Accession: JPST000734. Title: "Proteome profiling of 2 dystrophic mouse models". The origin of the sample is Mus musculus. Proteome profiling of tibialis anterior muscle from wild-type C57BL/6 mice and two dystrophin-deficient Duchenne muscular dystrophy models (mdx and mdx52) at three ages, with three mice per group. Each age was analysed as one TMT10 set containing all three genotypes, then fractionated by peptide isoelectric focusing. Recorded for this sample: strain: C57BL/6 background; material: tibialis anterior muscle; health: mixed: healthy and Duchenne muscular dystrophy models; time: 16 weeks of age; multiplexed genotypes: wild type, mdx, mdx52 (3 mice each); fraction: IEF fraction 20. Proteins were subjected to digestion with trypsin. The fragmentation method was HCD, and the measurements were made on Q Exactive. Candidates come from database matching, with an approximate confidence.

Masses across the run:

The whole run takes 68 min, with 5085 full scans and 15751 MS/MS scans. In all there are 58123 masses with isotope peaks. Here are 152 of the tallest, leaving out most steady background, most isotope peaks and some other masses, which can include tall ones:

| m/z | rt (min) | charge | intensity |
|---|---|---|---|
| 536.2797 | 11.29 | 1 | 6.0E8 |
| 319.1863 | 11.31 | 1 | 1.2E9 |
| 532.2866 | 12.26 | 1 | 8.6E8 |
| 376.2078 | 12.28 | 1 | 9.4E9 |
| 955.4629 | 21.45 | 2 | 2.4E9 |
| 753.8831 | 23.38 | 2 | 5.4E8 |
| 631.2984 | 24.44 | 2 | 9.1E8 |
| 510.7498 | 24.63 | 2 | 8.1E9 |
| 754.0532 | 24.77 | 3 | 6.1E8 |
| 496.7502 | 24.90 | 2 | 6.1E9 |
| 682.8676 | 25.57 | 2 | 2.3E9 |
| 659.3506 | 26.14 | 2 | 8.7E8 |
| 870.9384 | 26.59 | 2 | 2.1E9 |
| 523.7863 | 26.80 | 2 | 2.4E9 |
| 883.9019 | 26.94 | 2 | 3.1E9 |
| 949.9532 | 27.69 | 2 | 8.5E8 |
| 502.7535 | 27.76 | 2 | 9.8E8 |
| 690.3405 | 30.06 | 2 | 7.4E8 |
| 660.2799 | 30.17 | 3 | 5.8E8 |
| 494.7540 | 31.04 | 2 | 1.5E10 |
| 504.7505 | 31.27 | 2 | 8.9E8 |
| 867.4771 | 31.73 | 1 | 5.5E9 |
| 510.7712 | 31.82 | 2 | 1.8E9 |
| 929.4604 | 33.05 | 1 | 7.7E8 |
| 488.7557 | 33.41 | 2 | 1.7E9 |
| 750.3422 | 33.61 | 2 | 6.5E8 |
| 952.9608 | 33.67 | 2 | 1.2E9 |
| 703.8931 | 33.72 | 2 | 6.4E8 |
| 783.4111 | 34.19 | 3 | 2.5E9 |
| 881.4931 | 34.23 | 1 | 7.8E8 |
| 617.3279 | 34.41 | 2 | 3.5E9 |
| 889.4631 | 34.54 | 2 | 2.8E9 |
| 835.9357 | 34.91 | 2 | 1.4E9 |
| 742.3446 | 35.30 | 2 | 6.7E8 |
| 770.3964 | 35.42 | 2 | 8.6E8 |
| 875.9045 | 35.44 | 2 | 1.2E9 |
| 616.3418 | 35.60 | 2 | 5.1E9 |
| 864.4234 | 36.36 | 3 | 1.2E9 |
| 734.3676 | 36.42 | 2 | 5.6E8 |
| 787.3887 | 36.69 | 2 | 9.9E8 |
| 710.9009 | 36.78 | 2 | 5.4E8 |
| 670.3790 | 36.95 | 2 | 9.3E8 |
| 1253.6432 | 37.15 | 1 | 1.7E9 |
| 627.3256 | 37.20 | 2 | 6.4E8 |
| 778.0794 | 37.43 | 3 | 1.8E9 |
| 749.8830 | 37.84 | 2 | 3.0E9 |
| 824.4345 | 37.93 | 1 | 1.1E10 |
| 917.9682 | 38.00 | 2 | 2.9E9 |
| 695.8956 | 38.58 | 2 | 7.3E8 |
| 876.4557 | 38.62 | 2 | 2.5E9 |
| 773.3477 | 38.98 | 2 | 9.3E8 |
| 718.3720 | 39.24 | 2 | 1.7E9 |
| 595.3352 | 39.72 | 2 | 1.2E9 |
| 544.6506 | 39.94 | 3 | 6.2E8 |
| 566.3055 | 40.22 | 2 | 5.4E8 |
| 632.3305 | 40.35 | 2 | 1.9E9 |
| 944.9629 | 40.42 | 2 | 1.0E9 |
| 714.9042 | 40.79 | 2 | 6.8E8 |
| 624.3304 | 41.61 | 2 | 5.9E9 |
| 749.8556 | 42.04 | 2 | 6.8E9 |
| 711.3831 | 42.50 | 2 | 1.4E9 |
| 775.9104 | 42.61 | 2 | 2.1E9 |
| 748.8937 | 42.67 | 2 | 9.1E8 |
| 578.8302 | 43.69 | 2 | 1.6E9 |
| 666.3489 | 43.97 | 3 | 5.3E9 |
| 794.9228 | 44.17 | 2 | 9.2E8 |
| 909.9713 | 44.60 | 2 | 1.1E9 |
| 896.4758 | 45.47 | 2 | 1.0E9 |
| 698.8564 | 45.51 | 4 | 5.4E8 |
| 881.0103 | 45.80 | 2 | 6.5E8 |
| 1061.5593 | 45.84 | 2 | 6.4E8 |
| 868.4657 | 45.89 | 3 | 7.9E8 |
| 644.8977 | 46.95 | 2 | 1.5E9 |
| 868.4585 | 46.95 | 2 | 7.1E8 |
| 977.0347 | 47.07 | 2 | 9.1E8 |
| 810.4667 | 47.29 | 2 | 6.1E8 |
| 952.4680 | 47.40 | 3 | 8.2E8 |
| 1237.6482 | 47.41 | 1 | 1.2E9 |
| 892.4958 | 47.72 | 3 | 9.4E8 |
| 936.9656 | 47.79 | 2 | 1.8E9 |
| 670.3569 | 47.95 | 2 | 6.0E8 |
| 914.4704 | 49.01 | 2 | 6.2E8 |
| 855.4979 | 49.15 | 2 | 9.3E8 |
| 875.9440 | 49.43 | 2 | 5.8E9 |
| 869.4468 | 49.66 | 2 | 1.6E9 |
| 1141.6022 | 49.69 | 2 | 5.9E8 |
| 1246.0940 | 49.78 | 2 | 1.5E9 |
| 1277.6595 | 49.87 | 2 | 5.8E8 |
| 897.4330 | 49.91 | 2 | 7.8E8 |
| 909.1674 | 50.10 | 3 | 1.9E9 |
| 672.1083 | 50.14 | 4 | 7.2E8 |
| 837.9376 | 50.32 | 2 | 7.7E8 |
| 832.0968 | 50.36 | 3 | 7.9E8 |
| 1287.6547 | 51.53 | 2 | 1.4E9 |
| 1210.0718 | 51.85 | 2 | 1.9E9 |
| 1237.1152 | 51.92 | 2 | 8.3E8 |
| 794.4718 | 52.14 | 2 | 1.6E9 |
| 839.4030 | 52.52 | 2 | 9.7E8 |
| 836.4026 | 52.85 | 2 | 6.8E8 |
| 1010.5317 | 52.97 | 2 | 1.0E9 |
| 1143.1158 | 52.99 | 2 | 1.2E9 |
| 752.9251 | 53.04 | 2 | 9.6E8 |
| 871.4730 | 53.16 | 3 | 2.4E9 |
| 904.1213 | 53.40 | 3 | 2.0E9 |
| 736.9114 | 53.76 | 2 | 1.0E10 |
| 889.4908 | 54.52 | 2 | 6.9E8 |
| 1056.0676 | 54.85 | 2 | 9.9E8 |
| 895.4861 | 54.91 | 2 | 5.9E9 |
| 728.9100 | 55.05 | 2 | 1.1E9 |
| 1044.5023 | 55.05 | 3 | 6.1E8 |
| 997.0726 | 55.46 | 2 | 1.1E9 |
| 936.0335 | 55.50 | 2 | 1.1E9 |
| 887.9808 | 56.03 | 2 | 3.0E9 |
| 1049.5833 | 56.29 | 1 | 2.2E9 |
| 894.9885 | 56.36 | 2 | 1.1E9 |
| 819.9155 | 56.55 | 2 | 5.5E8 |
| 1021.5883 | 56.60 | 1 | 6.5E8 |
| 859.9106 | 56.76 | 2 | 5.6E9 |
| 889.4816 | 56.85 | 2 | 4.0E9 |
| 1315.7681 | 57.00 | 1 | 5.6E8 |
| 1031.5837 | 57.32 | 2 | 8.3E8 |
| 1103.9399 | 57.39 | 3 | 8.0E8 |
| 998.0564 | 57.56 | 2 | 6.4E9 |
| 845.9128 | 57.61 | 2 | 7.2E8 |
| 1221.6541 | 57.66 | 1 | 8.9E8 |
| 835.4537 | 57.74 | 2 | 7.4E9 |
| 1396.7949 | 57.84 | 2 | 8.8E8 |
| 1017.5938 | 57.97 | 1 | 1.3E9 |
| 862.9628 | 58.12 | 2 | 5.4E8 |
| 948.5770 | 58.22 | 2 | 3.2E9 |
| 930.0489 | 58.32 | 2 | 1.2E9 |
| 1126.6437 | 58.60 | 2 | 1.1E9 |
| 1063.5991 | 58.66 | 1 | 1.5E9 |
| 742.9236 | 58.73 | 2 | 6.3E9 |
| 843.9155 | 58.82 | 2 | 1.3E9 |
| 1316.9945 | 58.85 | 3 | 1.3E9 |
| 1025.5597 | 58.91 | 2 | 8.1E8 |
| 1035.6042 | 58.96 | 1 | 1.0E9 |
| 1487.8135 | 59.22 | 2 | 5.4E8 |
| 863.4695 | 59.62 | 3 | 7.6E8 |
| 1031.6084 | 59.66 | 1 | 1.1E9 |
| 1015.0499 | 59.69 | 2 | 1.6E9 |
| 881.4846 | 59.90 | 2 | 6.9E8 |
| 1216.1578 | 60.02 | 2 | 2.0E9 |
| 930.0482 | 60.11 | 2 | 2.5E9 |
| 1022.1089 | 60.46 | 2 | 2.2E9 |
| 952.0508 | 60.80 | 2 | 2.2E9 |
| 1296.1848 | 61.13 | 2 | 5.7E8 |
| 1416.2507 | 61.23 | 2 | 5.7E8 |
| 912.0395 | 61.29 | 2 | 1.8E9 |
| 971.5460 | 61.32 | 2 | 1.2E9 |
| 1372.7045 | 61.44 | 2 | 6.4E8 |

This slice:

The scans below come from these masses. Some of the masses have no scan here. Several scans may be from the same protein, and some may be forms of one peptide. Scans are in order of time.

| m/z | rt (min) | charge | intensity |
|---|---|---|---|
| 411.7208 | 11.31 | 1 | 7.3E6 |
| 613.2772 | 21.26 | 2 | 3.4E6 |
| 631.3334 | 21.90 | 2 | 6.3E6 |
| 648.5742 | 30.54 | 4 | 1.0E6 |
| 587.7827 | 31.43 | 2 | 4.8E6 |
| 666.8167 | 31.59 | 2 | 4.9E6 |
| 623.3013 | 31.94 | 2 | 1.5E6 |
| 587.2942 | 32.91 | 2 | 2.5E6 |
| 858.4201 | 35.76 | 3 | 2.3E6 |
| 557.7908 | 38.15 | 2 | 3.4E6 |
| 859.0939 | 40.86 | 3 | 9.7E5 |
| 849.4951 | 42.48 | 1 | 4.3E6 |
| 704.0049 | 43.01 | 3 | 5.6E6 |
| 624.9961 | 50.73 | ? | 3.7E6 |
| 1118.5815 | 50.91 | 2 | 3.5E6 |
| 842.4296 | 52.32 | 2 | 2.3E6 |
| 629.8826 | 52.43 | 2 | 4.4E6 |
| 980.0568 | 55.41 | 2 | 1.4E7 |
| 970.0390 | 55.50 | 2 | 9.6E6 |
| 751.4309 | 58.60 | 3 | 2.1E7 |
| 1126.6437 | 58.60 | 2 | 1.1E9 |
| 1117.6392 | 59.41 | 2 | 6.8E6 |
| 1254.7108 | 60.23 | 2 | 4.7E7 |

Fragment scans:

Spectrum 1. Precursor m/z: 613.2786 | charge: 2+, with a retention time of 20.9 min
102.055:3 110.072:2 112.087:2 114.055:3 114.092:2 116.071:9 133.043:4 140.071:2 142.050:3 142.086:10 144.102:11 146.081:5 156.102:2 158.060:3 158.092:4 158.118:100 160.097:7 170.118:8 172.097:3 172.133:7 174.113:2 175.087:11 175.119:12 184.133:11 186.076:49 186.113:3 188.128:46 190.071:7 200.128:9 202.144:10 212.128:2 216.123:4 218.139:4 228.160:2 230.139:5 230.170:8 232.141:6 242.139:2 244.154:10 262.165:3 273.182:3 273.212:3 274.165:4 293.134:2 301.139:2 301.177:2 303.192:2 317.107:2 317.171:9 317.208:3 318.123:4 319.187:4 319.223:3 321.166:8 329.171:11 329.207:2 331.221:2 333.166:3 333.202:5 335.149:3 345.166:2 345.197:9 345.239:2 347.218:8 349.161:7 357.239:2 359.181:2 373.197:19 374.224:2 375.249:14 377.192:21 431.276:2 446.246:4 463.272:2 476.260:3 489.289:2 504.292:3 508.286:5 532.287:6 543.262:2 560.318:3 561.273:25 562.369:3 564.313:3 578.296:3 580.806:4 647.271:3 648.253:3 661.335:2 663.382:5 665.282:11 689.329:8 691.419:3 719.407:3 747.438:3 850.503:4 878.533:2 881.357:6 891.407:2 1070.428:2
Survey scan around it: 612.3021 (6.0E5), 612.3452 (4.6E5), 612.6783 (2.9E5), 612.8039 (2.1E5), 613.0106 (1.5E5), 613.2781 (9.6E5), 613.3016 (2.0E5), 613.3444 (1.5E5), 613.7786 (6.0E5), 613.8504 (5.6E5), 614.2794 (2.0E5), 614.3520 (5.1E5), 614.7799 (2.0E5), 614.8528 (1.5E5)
Top hit: (+229.16)-DTDQW(+15.99)C(+57.02)R - 0.40
From: Titin (Ttn, A2ASS6), if the peptide is right
Fragment annotation: 112.09: imm R-NH3; 133.04: imm C(cam); 158.09: y1-NH3+; 175.12: y1+; 230.17: whole tag; 318.12: y2-NH3+; 335.15: y2+; 345.20: b1+; 446.25: b2+; 543.26: b3-H2O+; 561.27: b3+; 647.27: y4-H2O+; 648.25: y4-NH3+; 661.34: a4+; 665.28: y4+; 689.33: b4+; 881.36: y6+; 891.41: b5+

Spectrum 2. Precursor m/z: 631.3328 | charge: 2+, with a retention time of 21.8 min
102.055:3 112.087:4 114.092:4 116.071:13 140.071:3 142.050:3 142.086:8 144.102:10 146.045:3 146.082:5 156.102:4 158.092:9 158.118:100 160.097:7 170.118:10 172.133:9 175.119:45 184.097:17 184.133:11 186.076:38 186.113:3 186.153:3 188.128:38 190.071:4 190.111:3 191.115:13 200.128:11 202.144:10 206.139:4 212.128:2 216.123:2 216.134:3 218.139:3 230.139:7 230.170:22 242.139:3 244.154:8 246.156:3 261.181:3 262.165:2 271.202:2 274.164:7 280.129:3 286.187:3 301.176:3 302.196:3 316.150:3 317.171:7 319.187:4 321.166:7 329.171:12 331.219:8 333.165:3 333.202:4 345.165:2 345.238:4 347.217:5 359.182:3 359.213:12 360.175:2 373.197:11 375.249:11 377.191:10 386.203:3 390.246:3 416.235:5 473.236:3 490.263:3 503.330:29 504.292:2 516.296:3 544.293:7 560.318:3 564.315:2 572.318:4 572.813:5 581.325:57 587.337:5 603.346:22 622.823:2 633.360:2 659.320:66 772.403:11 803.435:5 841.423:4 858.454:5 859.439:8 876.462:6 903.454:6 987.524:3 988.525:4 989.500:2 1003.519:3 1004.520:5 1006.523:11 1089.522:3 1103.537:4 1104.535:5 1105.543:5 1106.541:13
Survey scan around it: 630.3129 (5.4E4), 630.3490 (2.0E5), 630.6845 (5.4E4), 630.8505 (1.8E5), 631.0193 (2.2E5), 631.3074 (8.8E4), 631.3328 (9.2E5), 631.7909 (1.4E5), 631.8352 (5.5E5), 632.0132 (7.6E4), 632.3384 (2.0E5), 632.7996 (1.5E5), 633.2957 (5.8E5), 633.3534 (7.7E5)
Top hit: (+229.16)-EGQDISK(+100.02)R - 0.90
From: Titin (Ttn, A2ASS6)
Fragment annotation: 102.06: imm E; 112.09: imm R-NH3; 158.09: y1-NH3+; 175.12: y1+; 230.17: whole tag; 316.15: int DIS; 331.22: a1+; 359.21: b1+; 386.20: y2-NH3+; 416.24: b2+; 473.24: y3-NH3+; 490.26: y3+; 516.30: a3+; 544.29: b3+; 603.35: y4+; 622.82: p-NH3++; 659.32: b4+; 772.40: b5+; 841.42: b6-H2O+; 859.44: b6+; 903.45: y7+

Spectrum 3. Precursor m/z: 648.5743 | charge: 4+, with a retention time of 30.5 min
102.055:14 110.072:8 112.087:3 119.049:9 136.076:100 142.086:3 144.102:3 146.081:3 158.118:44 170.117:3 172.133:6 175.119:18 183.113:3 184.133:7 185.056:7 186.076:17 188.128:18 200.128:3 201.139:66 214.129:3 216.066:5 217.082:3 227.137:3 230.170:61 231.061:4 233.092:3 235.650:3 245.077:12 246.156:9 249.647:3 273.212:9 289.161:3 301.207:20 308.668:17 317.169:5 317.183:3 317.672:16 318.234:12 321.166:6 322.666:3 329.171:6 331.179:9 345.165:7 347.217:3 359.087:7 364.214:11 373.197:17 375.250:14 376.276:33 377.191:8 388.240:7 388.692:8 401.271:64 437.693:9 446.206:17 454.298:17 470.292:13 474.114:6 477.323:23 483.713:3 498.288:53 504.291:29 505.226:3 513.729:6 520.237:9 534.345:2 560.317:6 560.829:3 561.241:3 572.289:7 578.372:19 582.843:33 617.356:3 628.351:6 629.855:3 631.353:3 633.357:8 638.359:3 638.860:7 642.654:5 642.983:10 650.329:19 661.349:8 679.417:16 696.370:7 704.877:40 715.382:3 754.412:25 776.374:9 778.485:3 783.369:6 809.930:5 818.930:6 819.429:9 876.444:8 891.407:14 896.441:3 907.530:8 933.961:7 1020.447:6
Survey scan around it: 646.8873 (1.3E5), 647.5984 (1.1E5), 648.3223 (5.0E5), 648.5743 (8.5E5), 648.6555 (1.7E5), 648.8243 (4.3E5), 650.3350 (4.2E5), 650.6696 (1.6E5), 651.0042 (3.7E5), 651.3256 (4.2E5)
Top hit: (+229.16)-AM(+15.99)NYDDEVDETREVTTTK(+229.16) - 0.90
From: Titin (Ttn, A2ASS6)
Fragment annotation: 102.06: imm E; 112.09: imm R-NH3; 136.08: imm Y; 230.17: whole tag; 273.21: a1+; 301.21: b1+; 376.28: y1+; 477.32: y2+; 498.29: b3-CH4SO+; 578.37: y3+; 582.84: y8++; 638.36: y9-H2O++; 661.35: b4-CH4SO+; 679.42: y4+; 696.37: y10-NH3++; 704.88: y10++; 754.41: y11++; 776.37: b5-CH4SO+; 778.49: y5+; 809.93: y12-H2O++; 818.93: y12++; 819.43: y12++ isotope; 876.44: y13++; 891.41: b6-CH4SO+; 907.53: y6+; 933.96: y14++; 1020.45: b7-CH4SO+

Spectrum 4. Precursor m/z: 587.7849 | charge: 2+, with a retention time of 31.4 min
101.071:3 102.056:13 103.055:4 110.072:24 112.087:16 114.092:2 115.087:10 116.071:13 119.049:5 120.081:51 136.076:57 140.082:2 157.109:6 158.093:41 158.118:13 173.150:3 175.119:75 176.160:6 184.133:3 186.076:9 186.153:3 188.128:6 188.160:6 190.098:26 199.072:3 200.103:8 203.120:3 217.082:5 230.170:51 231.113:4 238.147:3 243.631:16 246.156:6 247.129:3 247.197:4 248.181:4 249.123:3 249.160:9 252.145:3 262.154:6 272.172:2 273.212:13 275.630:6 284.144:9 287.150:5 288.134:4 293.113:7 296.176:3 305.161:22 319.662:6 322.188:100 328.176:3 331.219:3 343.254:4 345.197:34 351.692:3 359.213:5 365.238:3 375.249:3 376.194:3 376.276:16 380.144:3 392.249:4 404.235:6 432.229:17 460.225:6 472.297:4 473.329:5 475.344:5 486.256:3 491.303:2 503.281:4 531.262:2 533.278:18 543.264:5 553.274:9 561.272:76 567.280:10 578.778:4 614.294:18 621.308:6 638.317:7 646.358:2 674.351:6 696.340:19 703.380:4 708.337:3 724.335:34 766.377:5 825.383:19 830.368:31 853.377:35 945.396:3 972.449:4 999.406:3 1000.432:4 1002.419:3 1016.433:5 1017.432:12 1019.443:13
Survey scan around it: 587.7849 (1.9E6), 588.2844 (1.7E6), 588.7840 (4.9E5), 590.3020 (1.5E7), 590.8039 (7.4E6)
Top hit: (+229.16)-DSEYQ(+0.98)FR - 0.99
From: Titin (Ttn, A2ASS6)
Fragment annotation: 102.06: imm E; 112.09: imm R-NH3; 120.08: imm F; 136.08: imm Y; 157.11: y1-H2O+; 158.09: y1-NH3+; 175.12: y1+; 199.07: int SE-H2O; 217.08: int SE; 230.17: whole tag; 293.11: int EY; 305.16: y2-NH3+; 322.19: y2+; 345.20: b1+; 380.14: int SEY; 404.24: a2+; 432.23: b2+; 533.28: a3+; 543.26: b3-H2O+; 561.27: b3+; 578.78: p-H2O++; 614.29: y4+; 696.34: a4+; 724.34: b4+; 825.38: a5+; 830.37: y6+; 853.38: b5+

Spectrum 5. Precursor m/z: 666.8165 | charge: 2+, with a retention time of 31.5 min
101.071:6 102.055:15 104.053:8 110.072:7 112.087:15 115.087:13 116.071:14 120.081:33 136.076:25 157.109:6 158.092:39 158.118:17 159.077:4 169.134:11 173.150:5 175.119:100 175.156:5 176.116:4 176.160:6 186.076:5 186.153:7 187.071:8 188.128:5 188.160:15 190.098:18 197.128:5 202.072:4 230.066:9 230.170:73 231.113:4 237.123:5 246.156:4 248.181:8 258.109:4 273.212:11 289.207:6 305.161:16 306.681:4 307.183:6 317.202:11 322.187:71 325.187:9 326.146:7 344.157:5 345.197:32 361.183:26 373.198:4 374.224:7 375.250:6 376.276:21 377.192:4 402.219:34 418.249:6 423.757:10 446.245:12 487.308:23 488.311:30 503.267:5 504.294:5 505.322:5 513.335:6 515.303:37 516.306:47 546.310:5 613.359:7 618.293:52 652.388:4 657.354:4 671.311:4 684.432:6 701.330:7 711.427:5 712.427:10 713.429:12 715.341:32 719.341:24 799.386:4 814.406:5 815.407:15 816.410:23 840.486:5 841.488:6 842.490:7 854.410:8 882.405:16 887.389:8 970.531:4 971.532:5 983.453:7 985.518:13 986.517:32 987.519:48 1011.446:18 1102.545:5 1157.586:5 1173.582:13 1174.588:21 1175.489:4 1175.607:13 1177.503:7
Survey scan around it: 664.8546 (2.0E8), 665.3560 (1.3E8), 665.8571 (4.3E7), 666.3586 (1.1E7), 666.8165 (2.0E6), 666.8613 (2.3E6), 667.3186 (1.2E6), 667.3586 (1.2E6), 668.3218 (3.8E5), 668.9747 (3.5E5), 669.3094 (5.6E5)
Top hit: (+229.16)-SEGDTYEFR - 0.99
From: Titin (Ttn, A2ASS6)
Fragment annotation: 102.06: imm E; 112.09: imm R-NH3; 120.08: imm F; 136.08: imm Y; 157.11: y1-H2O+; 158.09: y1-NH3+; 175.12: y1+; 230.17: whole tag; 289.21: a1+; 305.16: y2-NH3+; 317.20: b1+; 322.19: y2+; 418.25: a2+; 446.25: b2+; 503.27: b3+; 618.29: b4+; 701.33: b5-H2O+; 715.34: y5+; 719.34: b5+; 854.41: a6+; 882.41: b6+; 887.39: y7+; 983.45: a7+; 1011.45: b7+

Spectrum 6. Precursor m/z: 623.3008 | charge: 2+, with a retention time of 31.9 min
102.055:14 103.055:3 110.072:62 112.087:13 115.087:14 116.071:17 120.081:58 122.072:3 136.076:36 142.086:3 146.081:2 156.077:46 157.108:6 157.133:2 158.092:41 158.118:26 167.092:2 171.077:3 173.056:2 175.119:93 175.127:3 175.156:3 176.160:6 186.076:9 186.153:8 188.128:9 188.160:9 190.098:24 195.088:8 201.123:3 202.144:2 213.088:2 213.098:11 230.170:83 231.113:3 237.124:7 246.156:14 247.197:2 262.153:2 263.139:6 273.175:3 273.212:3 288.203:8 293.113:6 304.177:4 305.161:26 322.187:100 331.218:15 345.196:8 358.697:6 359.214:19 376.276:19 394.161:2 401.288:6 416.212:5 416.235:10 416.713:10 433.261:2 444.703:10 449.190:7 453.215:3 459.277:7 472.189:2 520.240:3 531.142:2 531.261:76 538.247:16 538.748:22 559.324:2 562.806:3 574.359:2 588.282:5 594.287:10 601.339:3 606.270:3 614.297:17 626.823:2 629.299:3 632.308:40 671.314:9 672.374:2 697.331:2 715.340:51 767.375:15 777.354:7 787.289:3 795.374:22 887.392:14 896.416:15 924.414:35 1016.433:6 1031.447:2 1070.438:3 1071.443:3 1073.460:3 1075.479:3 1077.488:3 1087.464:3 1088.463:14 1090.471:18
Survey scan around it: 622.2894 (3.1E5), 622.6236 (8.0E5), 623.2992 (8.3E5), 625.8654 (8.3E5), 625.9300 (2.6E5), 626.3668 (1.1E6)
Compared with scan 5, the neutral mass is about 87.03 Da lighter. Shared peaks include scan 5's y1+, y2+, y5+ and y7+. Moved by the same mass: that scan's b2+ to 359.21 (b1+ here), b3+ to 416.24 (b2+ here), b4+ to 531.26 (b3+ here), b5+ to 632.31 (b4+ here), b6+ to 795.37 (b5+ here).
Top hit: (+229.16)-EGDTYEFR - 0.99
From: Titin (Ttn, A2ASS6)
Fragment annotation: 102.06: imm E; 112.09: imm R-NH3; 120.08: imm F; 136.08: imm Y; 157.11: y1-H2O+; 158.09: y1-NH3+; 173.06: int GD; 175.12: y1+; 230.17: whole tag; 293.11: int YE; 304.18: y2-H2O+; 305.16: y2-NH3+; 322.19: y2+; 331.22: a1+; 359.21: b1+; 394.16: int TYE; 416.24: b2+; 531.26: b3+; 614.30: y4+; 632.31: b4+; 697.33: y5-H2O+; 715.34: y5+; 767.38: a5+; 795.37: b5+; 887.39: y7+; 896.42: a6+; 924.41: b6+

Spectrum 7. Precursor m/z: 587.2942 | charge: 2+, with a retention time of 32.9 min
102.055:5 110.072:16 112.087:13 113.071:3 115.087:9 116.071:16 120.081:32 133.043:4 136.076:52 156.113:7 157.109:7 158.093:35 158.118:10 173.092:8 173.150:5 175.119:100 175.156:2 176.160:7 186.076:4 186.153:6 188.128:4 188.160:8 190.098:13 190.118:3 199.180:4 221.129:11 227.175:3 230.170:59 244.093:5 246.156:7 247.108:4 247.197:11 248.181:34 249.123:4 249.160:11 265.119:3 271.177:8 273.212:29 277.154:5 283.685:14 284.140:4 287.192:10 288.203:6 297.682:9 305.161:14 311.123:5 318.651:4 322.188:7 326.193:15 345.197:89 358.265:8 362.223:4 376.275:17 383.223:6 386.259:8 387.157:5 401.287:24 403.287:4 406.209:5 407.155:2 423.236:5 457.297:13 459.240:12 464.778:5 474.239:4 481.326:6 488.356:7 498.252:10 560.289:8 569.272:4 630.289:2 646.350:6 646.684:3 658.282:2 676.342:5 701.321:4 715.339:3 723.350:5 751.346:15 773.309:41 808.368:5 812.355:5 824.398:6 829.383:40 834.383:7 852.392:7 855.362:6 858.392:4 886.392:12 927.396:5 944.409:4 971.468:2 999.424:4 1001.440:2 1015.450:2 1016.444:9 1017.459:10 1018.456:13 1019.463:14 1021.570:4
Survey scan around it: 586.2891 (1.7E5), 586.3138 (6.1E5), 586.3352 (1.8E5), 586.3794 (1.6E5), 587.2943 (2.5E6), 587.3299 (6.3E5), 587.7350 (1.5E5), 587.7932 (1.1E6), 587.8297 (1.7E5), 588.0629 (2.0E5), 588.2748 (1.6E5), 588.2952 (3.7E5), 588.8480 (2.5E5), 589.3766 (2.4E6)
Top hit: (+229.16)-N(+0.98)NEYTFR - 0.90
From: Titin (Ttn, A2ASS6)
Fragment annotation: 102.06: imm E; 112.09: imm R-NH3; 120.08: imm F; 136.08: imm Y; 157.11: y1-H2O+; 158.09: y1-NH3+; 175.12: y1+; 230.17: whole tag; 305.16: y2-NH3+; 322.19: y2+; 345.20: b1+; 406.21: y3-NH3+; 407.16: int NEY; 423.24: y3+; 459.24: b2+; 560.29: a3+; 569.27: y4-NH3+; 715.34: y5+; 723.35: a4+; 751.35: b4+; 812.36: y6-NH3+; 824.40: a5+; 829.38: y6+; 834.38: b5-H2O+; 852.39: b5+

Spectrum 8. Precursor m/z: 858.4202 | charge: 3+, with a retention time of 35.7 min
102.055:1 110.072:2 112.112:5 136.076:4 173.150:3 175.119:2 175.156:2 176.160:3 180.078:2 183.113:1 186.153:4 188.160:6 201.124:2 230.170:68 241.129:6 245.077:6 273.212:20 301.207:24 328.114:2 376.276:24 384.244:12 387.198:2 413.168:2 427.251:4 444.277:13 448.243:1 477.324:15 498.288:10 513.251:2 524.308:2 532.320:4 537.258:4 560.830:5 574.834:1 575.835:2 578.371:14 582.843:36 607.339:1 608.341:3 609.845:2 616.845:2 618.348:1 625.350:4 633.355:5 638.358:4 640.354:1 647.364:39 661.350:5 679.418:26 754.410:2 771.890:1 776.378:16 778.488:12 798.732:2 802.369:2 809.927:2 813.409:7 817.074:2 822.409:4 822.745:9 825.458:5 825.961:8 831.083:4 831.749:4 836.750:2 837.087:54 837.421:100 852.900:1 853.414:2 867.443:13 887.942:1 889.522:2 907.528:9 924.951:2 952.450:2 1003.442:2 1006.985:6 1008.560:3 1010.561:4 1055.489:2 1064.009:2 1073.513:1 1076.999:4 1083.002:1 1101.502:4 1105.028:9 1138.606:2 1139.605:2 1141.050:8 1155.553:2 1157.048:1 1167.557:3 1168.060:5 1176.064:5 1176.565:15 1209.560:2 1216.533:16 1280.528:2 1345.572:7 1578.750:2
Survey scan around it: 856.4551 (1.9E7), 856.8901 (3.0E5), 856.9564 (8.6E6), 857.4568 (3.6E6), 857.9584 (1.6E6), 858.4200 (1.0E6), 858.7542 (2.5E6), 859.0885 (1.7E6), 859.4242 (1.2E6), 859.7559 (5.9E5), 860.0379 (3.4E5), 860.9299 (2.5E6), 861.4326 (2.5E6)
Top hit: (+229.16)-AM(+15.99)NYDDEVD(-18.01)ETREVTTTK(+229.16) - 0.30; alternatively (+229.16)-AM(+15.99)NYDDE(-18.01)VDETREVTTTK(+229.16) - 0.25; alternatively (+229.16)-AM(+15.99)NYDD(-18.01)EVDETREVTTTK(+229.16) - 0.25
Positional isomers that this scan does not fully resolve.
From: Titin (Ttn, A2ASS6)
Fragment annotation under the best match: 102.06: imm E; 136.08: imm Y; 230.17: whole tag; 273.21: a1+; 301.21: b1+; 328.11: int D(-18.01)ET; 376.28: y1+; 384.24: b2-CH4SO+; 387.20: int ETR; 448.24: b2+; 477.32: y2+; 498.29: b3-CH4SO+; 532.32: y7++; 578.37: y3+; 582.84: y8++; 638.36: y9-H2O++; 647.36: y9++; 661.35: b4-CH4SO+; 679.42: y4+; 776.38: b5-CH4SO+; 778.49: y5+; 809.93: y12++; 837.09: p-CH4SO+++; 837.42: p-CH4SO+++ isotope; 867.44: y13++; 889.52: y6-H2O+; 907.53: y6+; 924.95: y14++; 1216.53: b9-CH4SO+; 1280.53: b9+; 1345.57: b10-CH4SO+

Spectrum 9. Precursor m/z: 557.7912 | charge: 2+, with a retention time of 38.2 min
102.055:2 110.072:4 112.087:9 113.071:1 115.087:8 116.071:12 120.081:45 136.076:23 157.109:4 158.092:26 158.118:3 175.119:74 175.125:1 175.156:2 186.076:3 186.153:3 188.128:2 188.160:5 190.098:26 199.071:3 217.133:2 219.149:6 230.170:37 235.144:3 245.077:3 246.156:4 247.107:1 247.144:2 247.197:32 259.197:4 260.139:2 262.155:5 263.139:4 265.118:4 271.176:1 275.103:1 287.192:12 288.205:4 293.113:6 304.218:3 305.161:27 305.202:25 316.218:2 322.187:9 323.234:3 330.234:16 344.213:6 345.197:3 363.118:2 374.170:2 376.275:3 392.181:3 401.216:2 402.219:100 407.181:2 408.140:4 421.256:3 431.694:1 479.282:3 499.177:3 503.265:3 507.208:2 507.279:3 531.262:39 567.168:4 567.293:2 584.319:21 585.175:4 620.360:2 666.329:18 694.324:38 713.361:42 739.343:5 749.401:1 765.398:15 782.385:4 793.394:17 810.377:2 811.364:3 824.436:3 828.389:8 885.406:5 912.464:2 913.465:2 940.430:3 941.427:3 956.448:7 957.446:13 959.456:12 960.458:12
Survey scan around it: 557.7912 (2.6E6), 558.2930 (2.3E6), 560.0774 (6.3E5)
Top hit: (+229.16)-GN(+0.98)EYVFR - 0.99
From: Titin (Ttn, A2ASS6)
Fragment annotation: 102.06: imm E; 112.09: imm R-NH3; 120.08: imm F; 136.08: imm Y; 157.11: y1-H2O+; 158.09: y1-NH3+; 175.12: y1+; 219.15: int VF-CO; 230.17: whole tag; 235.14: int YV-CO; 245.08: int N(+0.98)E; 247.14: int VF; 259.20: a1+; 263.14: int YV; 265.12: int EY-CO; 275.10: int EY-H2O; 287.19: b1+; 293.11: int EY; 305.16: y2-NH3+; 322.19: y2+; 374.17: int EYV-H2O; 392.18: int EYV; 402.22: b2+; 408.14: int N(+0.98)EY; 421.26: y3+; 503.27: a3+; 507.21: int N(+0.98)EYV; 531.26: b3+; 567.29: y4-NH3+; 584.32: y4+; 666.33: a4+; 694.32: b4+; 713.36: y5+; 765.40: a5+; 793.39: b5+; 810.38: y6-H2O+; 811.36: y6-NH3+; 828.39: y6+

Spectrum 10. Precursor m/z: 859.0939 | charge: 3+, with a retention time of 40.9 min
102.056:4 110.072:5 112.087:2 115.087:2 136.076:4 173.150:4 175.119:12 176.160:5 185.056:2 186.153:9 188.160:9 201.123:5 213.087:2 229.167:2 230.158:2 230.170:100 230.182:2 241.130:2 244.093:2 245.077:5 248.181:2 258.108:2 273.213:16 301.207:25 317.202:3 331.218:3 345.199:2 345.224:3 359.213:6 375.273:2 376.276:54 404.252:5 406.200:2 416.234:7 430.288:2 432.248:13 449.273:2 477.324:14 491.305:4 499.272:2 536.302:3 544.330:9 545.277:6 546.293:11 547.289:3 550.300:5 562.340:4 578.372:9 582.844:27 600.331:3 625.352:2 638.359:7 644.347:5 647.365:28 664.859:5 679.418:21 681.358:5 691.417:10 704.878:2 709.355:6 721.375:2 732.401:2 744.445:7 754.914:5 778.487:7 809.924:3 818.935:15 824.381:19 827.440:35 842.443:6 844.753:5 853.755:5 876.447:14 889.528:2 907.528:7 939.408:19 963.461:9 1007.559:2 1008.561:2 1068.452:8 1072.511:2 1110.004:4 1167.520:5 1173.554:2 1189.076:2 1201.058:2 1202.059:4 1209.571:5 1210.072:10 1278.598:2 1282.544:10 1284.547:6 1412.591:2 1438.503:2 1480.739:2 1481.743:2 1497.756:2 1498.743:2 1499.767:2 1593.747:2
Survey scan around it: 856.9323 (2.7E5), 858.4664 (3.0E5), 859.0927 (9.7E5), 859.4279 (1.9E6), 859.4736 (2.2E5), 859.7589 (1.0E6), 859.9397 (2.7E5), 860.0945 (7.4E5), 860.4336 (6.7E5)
Compared with scan 3, this peptide measures about 16.01 Da lighter. The peaks in common include scan 3's y3+, y4+, y5+, y6+, y8++, y10++, y12++ and y13++.
Top hit: (+229.16)-AMNYDDEVDETREVTTTK(+229.16) - 0.99
From: Titin (Ttn, A2ASS6)
Fragment annotation: 102.06: imm E; 112.09: imm R-NH3; 136.08: imm Y; 201.12: int VT; 230.16: y2-H2O++; 230.17: whole tag; 245.08: int DE; 273.21: a1+; 301.21: b1+; 376.28: y1+; 404.25: a2+; 432.25: b2+; 477.32: y2+; 546.29: b3+; 578.37: y3+; 582.84: y8++; 638.36: y9-H2O++; 647.37: y9++; 679.42: y4+; 681.36: a4+; 704.88: y10++; 709.36: b4+; 778.49: y5+; 809.92: y12-H2O++; 818.94: y12++; 824.38: b5+; 876.45: y13++; 889.53: y6-H2O+; 907.53: y6+; 939.41: b6+; 1068.45: b7+; 1072.51: y16++; 1167.52: b8+; 1282.54: b9+

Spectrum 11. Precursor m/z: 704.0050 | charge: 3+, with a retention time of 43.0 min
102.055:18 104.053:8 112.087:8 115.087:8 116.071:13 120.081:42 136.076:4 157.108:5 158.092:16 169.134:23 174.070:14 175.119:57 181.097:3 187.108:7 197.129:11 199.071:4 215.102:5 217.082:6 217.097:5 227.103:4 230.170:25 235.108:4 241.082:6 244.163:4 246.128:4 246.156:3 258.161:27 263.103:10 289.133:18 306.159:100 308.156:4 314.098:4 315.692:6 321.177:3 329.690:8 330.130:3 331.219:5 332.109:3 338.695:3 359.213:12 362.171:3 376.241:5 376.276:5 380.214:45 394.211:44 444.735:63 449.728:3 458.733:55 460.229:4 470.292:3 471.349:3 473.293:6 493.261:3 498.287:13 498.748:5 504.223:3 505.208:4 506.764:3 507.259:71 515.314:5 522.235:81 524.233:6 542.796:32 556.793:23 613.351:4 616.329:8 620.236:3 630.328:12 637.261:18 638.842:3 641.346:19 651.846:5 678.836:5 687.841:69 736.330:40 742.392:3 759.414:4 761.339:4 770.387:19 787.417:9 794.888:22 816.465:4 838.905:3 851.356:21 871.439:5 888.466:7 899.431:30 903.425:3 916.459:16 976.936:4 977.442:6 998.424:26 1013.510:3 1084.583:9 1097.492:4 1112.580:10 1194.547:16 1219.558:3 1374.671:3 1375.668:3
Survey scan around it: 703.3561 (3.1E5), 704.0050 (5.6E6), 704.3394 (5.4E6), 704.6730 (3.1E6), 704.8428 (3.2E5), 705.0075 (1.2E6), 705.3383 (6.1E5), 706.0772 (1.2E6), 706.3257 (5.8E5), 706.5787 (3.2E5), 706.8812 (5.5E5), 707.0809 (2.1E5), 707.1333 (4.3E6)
Top hit: (+229.16)-ERE(+14.02)EEPVFDVDSEMR - 0.90
From: Titin (Ttn, A2ASS6)
Fragment annotation: 102.06: imm E; 104.05: imm M; 112.09: imm R-NH3; 120.08: imm F; 157.11: y1-H2O+; 158.09: y1-NH3+; 169.13: int PV-CO; 175.12: y1+; 187.11: int DV-CO; 197.13: int PV; 199.07: int SE-H2O; 215.10: int DV; 217.08: int SE; 227.10: int EP; 230.17: whole tag; 235.11: int FD-CO; 258.16: b2++; 263.10: int FD; 289.13: y2-NH3+; 306.16: y2+; 314.10: int DSE-H2O; 321.18: b3-NH3++; 329.69: b3++; 330.13: int DVD; 331.22: a1+; 332.11: int DSE; 359.21: b1+; 362.17: int VFD; 394.21: b4++; 449.73: b5-H2O++; 458.73: b5++; 498.29: b2-NH3+; 498.75: b6-NH3++; 504.22: y4-H2O+; 505.21: y4-NH3+; 507.26: b6++; 515.31: b2+; 522.24: y4+; 556.79: b7++; 620.24: y5-NH3+; 630.33: b8++; 637.26: y5+; 641.35: b3-NH3+; 678.84: b9-H2O++; 687.84: b9++; 736.33: y6+; 770.39: b4-NH3+; 787.42: b4+; 794.89: b11++; 851.36: y7+; 888.47: a5+; 899.43: b5-NH3+; 916.46: b5+; 998.42: y8+; 1013.51: b6+; 1084.58: a7+; 1097.49: y9+; 1112.58: b7+; 1194.55: y10+; 1374.67: b9+; 1375.67: b9+ isotope

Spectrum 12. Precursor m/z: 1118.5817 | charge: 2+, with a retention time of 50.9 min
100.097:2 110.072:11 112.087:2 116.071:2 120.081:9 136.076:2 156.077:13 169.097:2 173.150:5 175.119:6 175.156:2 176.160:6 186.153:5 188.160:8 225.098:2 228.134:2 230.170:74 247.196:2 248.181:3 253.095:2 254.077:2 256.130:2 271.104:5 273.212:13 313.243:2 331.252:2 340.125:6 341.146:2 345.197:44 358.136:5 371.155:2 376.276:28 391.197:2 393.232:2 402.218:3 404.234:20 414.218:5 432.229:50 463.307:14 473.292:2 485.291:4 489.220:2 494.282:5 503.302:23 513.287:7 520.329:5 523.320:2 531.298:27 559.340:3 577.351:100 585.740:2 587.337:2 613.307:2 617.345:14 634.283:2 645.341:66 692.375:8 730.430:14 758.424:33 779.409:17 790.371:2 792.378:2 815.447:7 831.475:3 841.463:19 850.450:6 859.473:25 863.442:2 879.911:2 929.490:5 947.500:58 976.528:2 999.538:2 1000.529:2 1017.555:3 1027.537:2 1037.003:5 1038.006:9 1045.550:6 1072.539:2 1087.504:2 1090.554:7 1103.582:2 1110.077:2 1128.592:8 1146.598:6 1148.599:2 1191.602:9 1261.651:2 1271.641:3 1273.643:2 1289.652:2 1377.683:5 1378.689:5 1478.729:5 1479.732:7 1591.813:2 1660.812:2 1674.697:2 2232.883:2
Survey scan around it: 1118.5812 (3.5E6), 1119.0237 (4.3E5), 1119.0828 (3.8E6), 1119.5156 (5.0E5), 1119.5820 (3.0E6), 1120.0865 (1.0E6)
Top hit: (+229.16)-DSVNLTWTE(+14.02)PASDGGSK(+229.16) - 0.90
From: Titin (Ttn, A2ASS6)
Fragment annotation: 169.10: int PA; 228.13: int NL; 230.17: whole tag; 256.13: int PAS; 345.20: b1+; 371.16: int PASD; 376.28: y1+; 404.23: a2+; 414.22: b2-H2O+; 432.23: b2+; 463.31: y2+; 503.30: a3+; 513.29: b3-H2O+; 520.33: y3+; 531.30: b3+; 559.34: y4-H2O+; 577.35: y4+; 617.35: a4+; 645.34: b4+; 692.38: y5+; 730.43: a5+; 758.42: b5+; 779.41: y6+; 831.48: a6+; 841.46: b6-H2O+; 850.45: y7+; 859.47: b6+; 929.49: y8-H2O+; 947.50: y8+; 1017.56: a7+; 1027.54: b7-H2O+; 1045.55: b7+; 1072.54: y9-H2O+; 1090.55: y9+; 1128.59: b8-H2O+; 1146.60: b8+; 1191.60: y10+; 1271.64: b9-H2O+; 1289.65: b9+; 1377.68: y11+; 1378.69: y11+ isotope; 1478.73: y12+; 1479.73: y12+ isotope; 1591.81: y13+

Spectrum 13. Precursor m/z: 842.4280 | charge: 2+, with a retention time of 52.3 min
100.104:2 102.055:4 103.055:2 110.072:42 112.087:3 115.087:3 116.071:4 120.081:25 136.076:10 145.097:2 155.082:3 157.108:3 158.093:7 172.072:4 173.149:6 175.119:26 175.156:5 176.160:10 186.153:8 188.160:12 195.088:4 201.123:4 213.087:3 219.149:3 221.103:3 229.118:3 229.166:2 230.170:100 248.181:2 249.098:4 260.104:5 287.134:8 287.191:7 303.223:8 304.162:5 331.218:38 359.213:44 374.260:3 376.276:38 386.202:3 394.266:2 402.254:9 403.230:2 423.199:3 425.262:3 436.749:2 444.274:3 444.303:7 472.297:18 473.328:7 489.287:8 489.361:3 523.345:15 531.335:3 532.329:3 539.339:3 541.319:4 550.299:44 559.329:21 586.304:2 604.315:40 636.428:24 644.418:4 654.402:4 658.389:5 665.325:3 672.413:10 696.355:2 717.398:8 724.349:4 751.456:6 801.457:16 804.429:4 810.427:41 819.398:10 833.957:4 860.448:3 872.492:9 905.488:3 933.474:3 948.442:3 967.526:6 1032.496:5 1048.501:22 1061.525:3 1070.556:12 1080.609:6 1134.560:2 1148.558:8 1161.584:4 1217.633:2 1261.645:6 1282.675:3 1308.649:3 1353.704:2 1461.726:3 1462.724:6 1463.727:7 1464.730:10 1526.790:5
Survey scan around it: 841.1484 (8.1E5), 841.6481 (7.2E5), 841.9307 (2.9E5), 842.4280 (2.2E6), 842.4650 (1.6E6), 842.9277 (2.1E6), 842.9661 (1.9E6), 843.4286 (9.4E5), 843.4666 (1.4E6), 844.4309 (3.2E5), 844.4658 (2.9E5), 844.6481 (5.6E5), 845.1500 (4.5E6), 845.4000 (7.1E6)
Top hit: no confident match

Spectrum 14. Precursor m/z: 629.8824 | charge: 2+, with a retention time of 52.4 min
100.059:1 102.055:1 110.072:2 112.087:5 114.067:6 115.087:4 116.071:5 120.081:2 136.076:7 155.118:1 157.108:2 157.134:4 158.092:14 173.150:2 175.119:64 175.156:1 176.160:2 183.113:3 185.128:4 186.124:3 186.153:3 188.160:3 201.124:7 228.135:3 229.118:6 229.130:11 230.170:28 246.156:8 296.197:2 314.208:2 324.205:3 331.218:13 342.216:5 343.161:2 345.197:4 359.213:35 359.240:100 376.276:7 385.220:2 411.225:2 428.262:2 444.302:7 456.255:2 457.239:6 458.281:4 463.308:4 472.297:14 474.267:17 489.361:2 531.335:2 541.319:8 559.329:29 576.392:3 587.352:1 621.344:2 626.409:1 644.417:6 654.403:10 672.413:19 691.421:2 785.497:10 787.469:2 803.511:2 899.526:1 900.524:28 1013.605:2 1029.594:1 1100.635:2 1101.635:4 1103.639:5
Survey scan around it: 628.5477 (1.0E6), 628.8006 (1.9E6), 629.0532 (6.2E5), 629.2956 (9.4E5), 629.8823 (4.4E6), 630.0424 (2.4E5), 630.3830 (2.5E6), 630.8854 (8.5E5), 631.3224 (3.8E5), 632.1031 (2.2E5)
Top hit: (+229.16)-EISILN(+0.98)IAR - 0.99
From: Titin (Ttn, A2ASS6)
Fragment annotation: 102.06: imm E; 112.09: imm R-NH3; 157.11: y1-H2O+; 157.13: int IA-CO; 158.09: y1-NH3+; 175.12: y1+; 183.11: int IS-H2O; 185.13: int IA; 201.12: int IS; 229.12: int LN(+0.98); 229.13: y2-NH3+; 230.17: whole tag; 246.16: y2+; 296.20: int ISI-H2O; 314.21: int ISI; 331.22: a1+; 342.22: y3-NH3+; 359.21: b1+; 359.24: y3+; 444.30: a2+; 456.26: y4-H2O+; 457.24: y4-NH3+; 472.30: b2+; 474.27: y4+; 531.34: a3+; 541.32: b3-H2O+; 559.33: b3+; 587.35: y5+; 644.42: a4+; 654.40: b4-H2O+; 672.41: b4+; 785.50: b5+; 787.47: y7+; 900.52: b6+; 1013.61: b7+

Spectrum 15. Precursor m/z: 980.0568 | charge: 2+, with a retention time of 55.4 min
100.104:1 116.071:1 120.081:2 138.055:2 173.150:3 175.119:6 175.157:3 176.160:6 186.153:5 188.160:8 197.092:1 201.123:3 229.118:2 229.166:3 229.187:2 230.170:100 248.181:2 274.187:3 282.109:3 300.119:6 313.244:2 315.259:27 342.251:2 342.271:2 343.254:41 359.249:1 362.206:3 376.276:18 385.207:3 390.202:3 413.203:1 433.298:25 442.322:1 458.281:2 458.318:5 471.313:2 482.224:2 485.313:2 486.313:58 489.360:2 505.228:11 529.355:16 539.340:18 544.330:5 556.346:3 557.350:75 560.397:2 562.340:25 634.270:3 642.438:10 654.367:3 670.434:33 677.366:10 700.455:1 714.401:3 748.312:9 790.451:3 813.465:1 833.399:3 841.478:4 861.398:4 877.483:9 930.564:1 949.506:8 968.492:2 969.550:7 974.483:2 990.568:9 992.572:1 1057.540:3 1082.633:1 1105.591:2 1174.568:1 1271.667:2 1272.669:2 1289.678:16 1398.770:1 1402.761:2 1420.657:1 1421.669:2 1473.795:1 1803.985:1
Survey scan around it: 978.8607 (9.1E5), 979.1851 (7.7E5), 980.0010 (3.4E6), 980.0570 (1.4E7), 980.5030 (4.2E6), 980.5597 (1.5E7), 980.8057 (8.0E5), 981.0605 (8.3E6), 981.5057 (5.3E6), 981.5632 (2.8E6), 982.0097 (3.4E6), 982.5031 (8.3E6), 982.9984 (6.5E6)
Top hit: (+229.16)-IE(+14.02)ALPSDISIDEGK(+229.16) - 0.90
From: Titin (Ttn, A2ASS6)
Fragment annotation: 201.12: int IS; 229.12: int DI; 230.17: whole tag; 282.11: int PSD-H2O; 300.12: int PSD; 315.26: a1+; 343.25: b1+; 359.25: y1-NH3+; 376.28: y1+; 413.20: int LPSD; 433.30: y2+; 458.32: a2+; 486.31: b2+; 529.36: a3+; 539.34: b3-H2O+; 544.33: y3-H2O+; 557.35: b3+; 562.34: y3+; 642.44: a4+; 670.43: b4+; 677.37: y4+; 790.45: y5+; 877.48: y6+; 969.55: b7+; 990.57: y7+; 1082.63: b8+; 1105.59: y8+; 1271.67: y10-H2O+; 1272.67: y10-H2O+ isotope; 1289.68: y10+; 1402.76: y11+; 1473.80: y12+

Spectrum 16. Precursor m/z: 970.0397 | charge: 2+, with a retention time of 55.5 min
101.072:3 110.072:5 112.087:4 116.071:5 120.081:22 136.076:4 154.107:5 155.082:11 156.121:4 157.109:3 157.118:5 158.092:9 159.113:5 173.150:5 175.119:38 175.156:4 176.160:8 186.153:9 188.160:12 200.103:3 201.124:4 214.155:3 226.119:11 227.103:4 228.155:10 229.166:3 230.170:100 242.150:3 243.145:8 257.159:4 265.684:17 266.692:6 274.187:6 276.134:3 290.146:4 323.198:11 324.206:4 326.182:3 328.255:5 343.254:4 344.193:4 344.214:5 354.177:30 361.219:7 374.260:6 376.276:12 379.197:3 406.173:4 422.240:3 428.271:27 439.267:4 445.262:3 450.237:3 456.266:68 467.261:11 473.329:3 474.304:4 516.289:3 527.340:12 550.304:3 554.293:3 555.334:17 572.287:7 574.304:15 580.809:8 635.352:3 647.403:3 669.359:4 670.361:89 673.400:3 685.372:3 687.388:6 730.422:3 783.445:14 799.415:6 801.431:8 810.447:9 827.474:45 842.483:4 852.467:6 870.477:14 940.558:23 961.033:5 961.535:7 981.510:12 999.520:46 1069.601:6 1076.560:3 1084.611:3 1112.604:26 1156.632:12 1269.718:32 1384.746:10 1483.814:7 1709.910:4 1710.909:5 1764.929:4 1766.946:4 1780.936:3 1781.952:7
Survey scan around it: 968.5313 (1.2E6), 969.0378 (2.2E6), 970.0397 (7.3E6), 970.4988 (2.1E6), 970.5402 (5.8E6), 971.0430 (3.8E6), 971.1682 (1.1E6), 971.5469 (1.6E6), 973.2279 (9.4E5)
Top hit: (+229.16)-PEVDLSEIPGAQISVR - 0.99
From: Titin (Ttn, A2ASS6)
Fragment annotation: 101.07: imm Q; 112.09: imm R-NH3; 155.08: int PG; 157.11: y1-H2O+; 158.09: y1-NH3+; 175.12: y1+; 200.10: int AQ; 201.12: int LS; 214.16: int QI-CO; 226.12: int PGA; 230.17: whole tag; 242.15: int QI; 257.16: y2-NH3+; 274.19: y2+; 344.19: y3-NH3+; 354.18: int PGAQ; 361.22: y3+; 428.27: a2+; 456.27: b2+; 467.26: int PGAQI; 474.30: y4+; 527.34: a3+; 554.29: int PGAQIS; 555.33: b3+; 670.36: b4+; 673.40: y6+; 730.42: y7+; 783.45: b5+; 810.45: y8-NH3+; 827.47: y8+; 842.48: a6+; 852.47: b6-H2O+; 870.48: b6+; 940.56: y9+; 961.03: p-H2O++; 961.54: p-H2O++ isotope; 981.51: b7-H2O+; 999.52: b7+; 1069.60: y10+; 1084.61: a8+; 1112.60: b8+; 1156.63: y11+; 1269.72: y12+; 1384.75: y13+; 1483.81: y14+

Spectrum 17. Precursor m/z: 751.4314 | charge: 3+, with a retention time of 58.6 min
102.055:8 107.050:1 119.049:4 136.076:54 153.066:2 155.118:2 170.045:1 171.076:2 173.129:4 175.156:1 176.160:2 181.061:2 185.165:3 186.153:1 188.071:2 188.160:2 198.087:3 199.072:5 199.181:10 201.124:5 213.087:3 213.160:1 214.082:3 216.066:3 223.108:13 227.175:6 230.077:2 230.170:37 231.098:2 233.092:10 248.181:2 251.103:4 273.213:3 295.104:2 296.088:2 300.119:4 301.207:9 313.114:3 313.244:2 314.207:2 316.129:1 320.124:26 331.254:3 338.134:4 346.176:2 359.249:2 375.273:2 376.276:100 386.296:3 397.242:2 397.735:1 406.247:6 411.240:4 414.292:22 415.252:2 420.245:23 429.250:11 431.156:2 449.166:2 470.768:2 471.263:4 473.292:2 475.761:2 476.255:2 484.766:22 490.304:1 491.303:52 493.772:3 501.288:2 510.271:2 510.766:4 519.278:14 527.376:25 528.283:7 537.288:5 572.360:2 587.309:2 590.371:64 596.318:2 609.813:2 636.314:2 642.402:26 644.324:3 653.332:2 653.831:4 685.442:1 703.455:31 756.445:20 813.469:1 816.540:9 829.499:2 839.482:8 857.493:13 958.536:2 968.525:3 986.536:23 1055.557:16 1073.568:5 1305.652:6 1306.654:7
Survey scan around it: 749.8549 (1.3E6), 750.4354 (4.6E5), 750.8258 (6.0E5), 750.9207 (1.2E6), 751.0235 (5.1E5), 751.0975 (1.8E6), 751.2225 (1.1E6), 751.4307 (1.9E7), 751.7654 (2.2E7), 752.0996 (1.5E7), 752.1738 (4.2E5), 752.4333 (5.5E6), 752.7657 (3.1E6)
Top hit: (+229.16)-AIIDNTESYSLLIVDK(+229.16) - 0.99
From: Titin (Ttn, A2ASS6)
Fragment annotation: 102.06: imm E; 136.08: imm Y; 173.13: int SL-CO; 185.17: int IV-CO; 199.18: int II-CO; 201.12: int SL; 213.09: int TE-H2O; 213.16: int IV; 223.11: int SY-CO; 227.18: int II; 230.08: int DN; 230.17: whole tag; 231.10: int TE; 233.09: int SY-H2O; 251.10: int SY; 273.21: a1+; 301.21: b1+; 314.21: int SLL; 320.12: int SYS-H2O; 338.13: int SYS; 359.25: y1-NH3+; 376.28: y1+; 386.30: a2+; 414.29: b2+; 473.29: y2-H2O+; 491.30: y2+; 527.38: b3+; 572.36: y3-H2O+; 590.37: y3+; 642.40: b4+; 685.44: y4-H2O+; 703.46: y4+; 756.45: b5+; 816.54: y5+; 829.50: a6+; 839.48: b6-H2O+; 857.49: b6+; 958.54: a7+; 968.53: b7-H2O+; 986.54: b7+; 1055.56: b8-H2O+; 1073.57: b8+; 1305.65: b10-H2O+; 1306.65: b10-H2O+ isotope

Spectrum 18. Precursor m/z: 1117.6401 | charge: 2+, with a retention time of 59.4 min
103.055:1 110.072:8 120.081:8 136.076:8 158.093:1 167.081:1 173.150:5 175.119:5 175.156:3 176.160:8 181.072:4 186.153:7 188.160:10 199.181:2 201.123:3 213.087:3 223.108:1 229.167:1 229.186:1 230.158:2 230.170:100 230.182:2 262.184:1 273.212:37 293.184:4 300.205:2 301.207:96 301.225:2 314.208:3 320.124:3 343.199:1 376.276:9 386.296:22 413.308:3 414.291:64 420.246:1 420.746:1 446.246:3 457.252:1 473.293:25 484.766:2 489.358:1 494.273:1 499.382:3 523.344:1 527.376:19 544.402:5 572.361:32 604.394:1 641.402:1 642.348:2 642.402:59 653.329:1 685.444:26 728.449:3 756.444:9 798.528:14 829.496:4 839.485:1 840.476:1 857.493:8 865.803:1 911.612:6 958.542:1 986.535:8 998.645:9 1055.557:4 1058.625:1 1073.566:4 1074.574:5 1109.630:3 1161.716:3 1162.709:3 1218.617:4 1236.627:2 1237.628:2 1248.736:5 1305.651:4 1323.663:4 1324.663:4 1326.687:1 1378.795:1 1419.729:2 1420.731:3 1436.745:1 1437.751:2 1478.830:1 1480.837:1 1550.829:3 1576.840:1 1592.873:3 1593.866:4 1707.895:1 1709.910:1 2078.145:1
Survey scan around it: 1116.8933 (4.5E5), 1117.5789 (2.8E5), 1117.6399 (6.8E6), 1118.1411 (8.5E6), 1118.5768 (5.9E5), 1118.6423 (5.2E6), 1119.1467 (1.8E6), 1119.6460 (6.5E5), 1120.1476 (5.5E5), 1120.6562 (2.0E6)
Against scan 17, this peptide measures about 18.01 Da lighter. The peaks in common include that scan's b2+, b3+, b4+, b5+, b6+, b7+, b8+ and y1+. Shifted by that mass: that scan's y2+ to 473.29, y3+ to 572.36, y4+ to 685.44, y5+ to 798.53.
Top hit: (+229.16)-AIIDNTESYSLLIVD(-18.01)K(+229.16) - 0.90
From: Titin (Ttn, A2ASS6)
Fragment annotation: 136.08: imm Y; 201.12: int SL; 230.17: whole tag; 273.21: a1+; 301.21: b1+; 314.21: int SLL; 376.28: y1+; 386.30: a2+; 414.29: b2+; 473.29: y2+; 499.38: a3+; 527.38: b3+; 572.36: y3+; 642.40: b4+; 685.44: y4+; 728.45: a5+; 756.44: b5+; 798.53: y5+; 829.50: a6+; 839.49: b6-H2O+; 857.49: b6+; 911.61: y6+; 958.54: a7+; 986.54: b7+; 998.65: y7+; 1055.56: b8-H2O+; 1073.57: b8+; 1074.57: b8+ isotope; 1161.72: y8+; 1218.62: b9-H2O+; 1236.63: b9+; 1237.63: b9+ isotope; 1248.74: y9+; 1305.65: b10-H2O+; 1323.66: b10+; 1324.66: b10+ isotope; 1419.73: b11-NH3+; 1436.75: b11+; 1437.75: b11+ isotope; 1478.83: y11+; 1592.87: y12+; 1593.87: y12+ isotope; 1707.90: y13+

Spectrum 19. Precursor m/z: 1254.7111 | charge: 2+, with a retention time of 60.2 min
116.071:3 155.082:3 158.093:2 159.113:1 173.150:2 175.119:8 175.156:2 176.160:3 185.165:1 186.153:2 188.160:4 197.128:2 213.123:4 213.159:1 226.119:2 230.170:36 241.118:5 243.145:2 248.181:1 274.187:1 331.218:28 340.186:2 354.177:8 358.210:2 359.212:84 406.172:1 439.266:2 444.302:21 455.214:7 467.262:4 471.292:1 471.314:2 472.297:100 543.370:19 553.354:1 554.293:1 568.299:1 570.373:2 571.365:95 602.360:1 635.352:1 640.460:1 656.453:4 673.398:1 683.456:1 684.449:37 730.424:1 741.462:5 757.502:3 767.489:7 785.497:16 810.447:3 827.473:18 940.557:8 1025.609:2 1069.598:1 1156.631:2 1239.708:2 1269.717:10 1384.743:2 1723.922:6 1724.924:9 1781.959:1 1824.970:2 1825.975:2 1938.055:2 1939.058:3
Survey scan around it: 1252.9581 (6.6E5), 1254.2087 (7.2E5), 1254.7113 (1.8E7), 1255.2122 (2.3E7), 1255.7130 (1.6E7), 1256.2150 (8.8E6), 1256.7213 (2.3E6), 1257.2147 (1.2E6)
Compared with scan 16, this peptide measures about 569.34 Da heavier. The peaks in common include that scan's y6+, y7+, y8+, y9+, y10+, y11+, y12+ and y13+. Shifted by that mass: that scan's b2+ to 1025.61 (b7+ here), b4+ to 1239.71 (b9+ here).
Top hit: (+229.16)-ELVITPE(+14.02)VDLSEIPGAQISVR - 0.90
From: Titin (Ttn, A2ASS6)
Fragment annotation: 155.08: int PG; 158.09: y1-NH3+; 175.12: y1+; 185.17: int LV-CO; 213.12: int PE(+14.02)-CO; 213.16: int LV; 226.12: int PGA; 230.17: whole tag; 241.12: int PE(+14.02); 274.19: y2+; 331.22: a1+; 340.19: int PE(+14.02)V; 354.18: int PGAQ; 359.21: b1+; 444.30: a2+; 455.21: int PE(+14.02)VD; 467.26: int PGAQI; 472.30: b2+; 543.37: a3+; 553.35: b3-H2O+; 554.29: int PGAQIS; 568.30: int PE(+14.02)VDL; 571.37: b3+; 602.36: y5+; 656.45: a4+; 673.40: y6+; 684.45: b4+; 730.42: y7+; 757.50: a5+; 767.49: b5-H2O+; 785.50: b5+; 810.45: y8-NH3+; 827.47: y8+; 940.56: y9+; 1025.61: b7+; 1069.60: y10+; 1156.63: y11+; 1239.71: b9+; 1269.72: y12+; 1384.74: y13+; 1723.92: y16+; 1724.92: y16+ isotope; 1824.97: y17+; 1825.98: y17+ isotope; 1938.06: y18+; 1939.06: y18+ isotope

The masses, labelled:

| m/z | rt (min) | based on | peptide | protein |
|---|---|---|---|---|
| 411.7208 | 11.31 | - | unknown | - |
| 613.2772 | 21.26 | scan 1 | (+229.16)-DTDQW(+15.99)C(+57.02)R (only a guess) | Ttn, if the peptide is right |
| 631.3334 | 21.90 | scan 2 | (+229.16)-EGQDISK(+100.02)R | Ttn |
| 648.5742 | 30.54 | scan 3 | (+229.16)-AM(+15.99)NYDDEVDETREVTTTK(+229.16) | Ttn |
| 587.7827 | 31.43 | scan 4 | (+229.16)-DSEYQ(+0.98)FR | Ttn |
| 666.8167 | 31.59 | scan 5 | (+229.16)-SEGDTYEFR | Ttn |
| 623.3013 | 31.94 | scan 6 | (+229.16)-EGDTYEFR | Ttn |
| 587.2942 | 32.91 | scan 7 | (+229.16)-N(+0.98)NEYTFR | Ttn |
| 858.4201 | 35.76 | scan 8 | (+229.16)-AM(+15.99)NYDDEVD(-18.01)ETREVTTTK(+229.16) (site uncertain) | Ttn |
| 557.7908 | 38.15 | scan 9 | (+229.16)-GN(+0.98)EYVFR | Ttn |
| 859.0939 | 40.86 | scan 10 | (+229.16)-AMNYDDEVDETREVTTTK(+229.16) | Ttn |
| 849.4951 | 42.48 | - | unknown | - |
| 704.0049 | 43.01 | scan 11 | (+229.16)-ERE(+14.02)EEPVFDVDSEMR | Ttn |
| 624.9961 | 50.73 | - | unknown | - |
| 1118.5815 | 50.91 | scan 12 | (+229.16)-DSVNLTWTE(+14.02)PASDGGSK(+229.16) | Ttn |
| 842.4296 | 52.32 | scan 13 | unknown | - |
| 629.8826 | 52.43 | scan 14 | (+229.16)-EISILN(+0.98)IAR | Ttn |
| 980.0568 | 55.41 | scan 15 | (+229.16)-IE(+14.02)ALPSDISIDEGK(+229.16) | Ttn |
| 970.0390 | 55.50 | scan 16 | (+229.16)-PEVDLSEIPGAQISVR | Ttn |
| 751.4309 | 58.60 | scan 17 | (+229.16)-AIIDNTESYSLLIVDK(+229.16) | Ttn |
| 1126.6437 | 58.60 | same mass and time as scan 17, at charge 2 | (+229.16)-AIIDNTESYSLLIVDK(+229.16) | Ttn |
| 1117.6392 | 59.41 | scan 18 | (+229.16)-AIIDNTESYSLLIVD(-18.01)K(+229.16) | Ttn |
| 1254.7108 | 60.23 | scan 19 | (+229.16)-ELVITPE(+14.02)VDLSEIPGAQISVR | Ttn |

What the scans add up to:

- Scans 2, 3, 4, 5, 6, 7, 8, 9, 10, 11, 12, 14, 15, 16, 17, 18 and 19: 14 peptides of Titin (Ttn, A2ASS6). These scans cover residues 27968-27982, 28822-28828, 29345-29365, 29513-29519, 30796-30804, 30996-31002, 31280-31295, 31962-31969, 32925-32941, 33010-33027, 33084-33092 and 35120-35133 of its 35213 residues. Scan 1 may belong here too.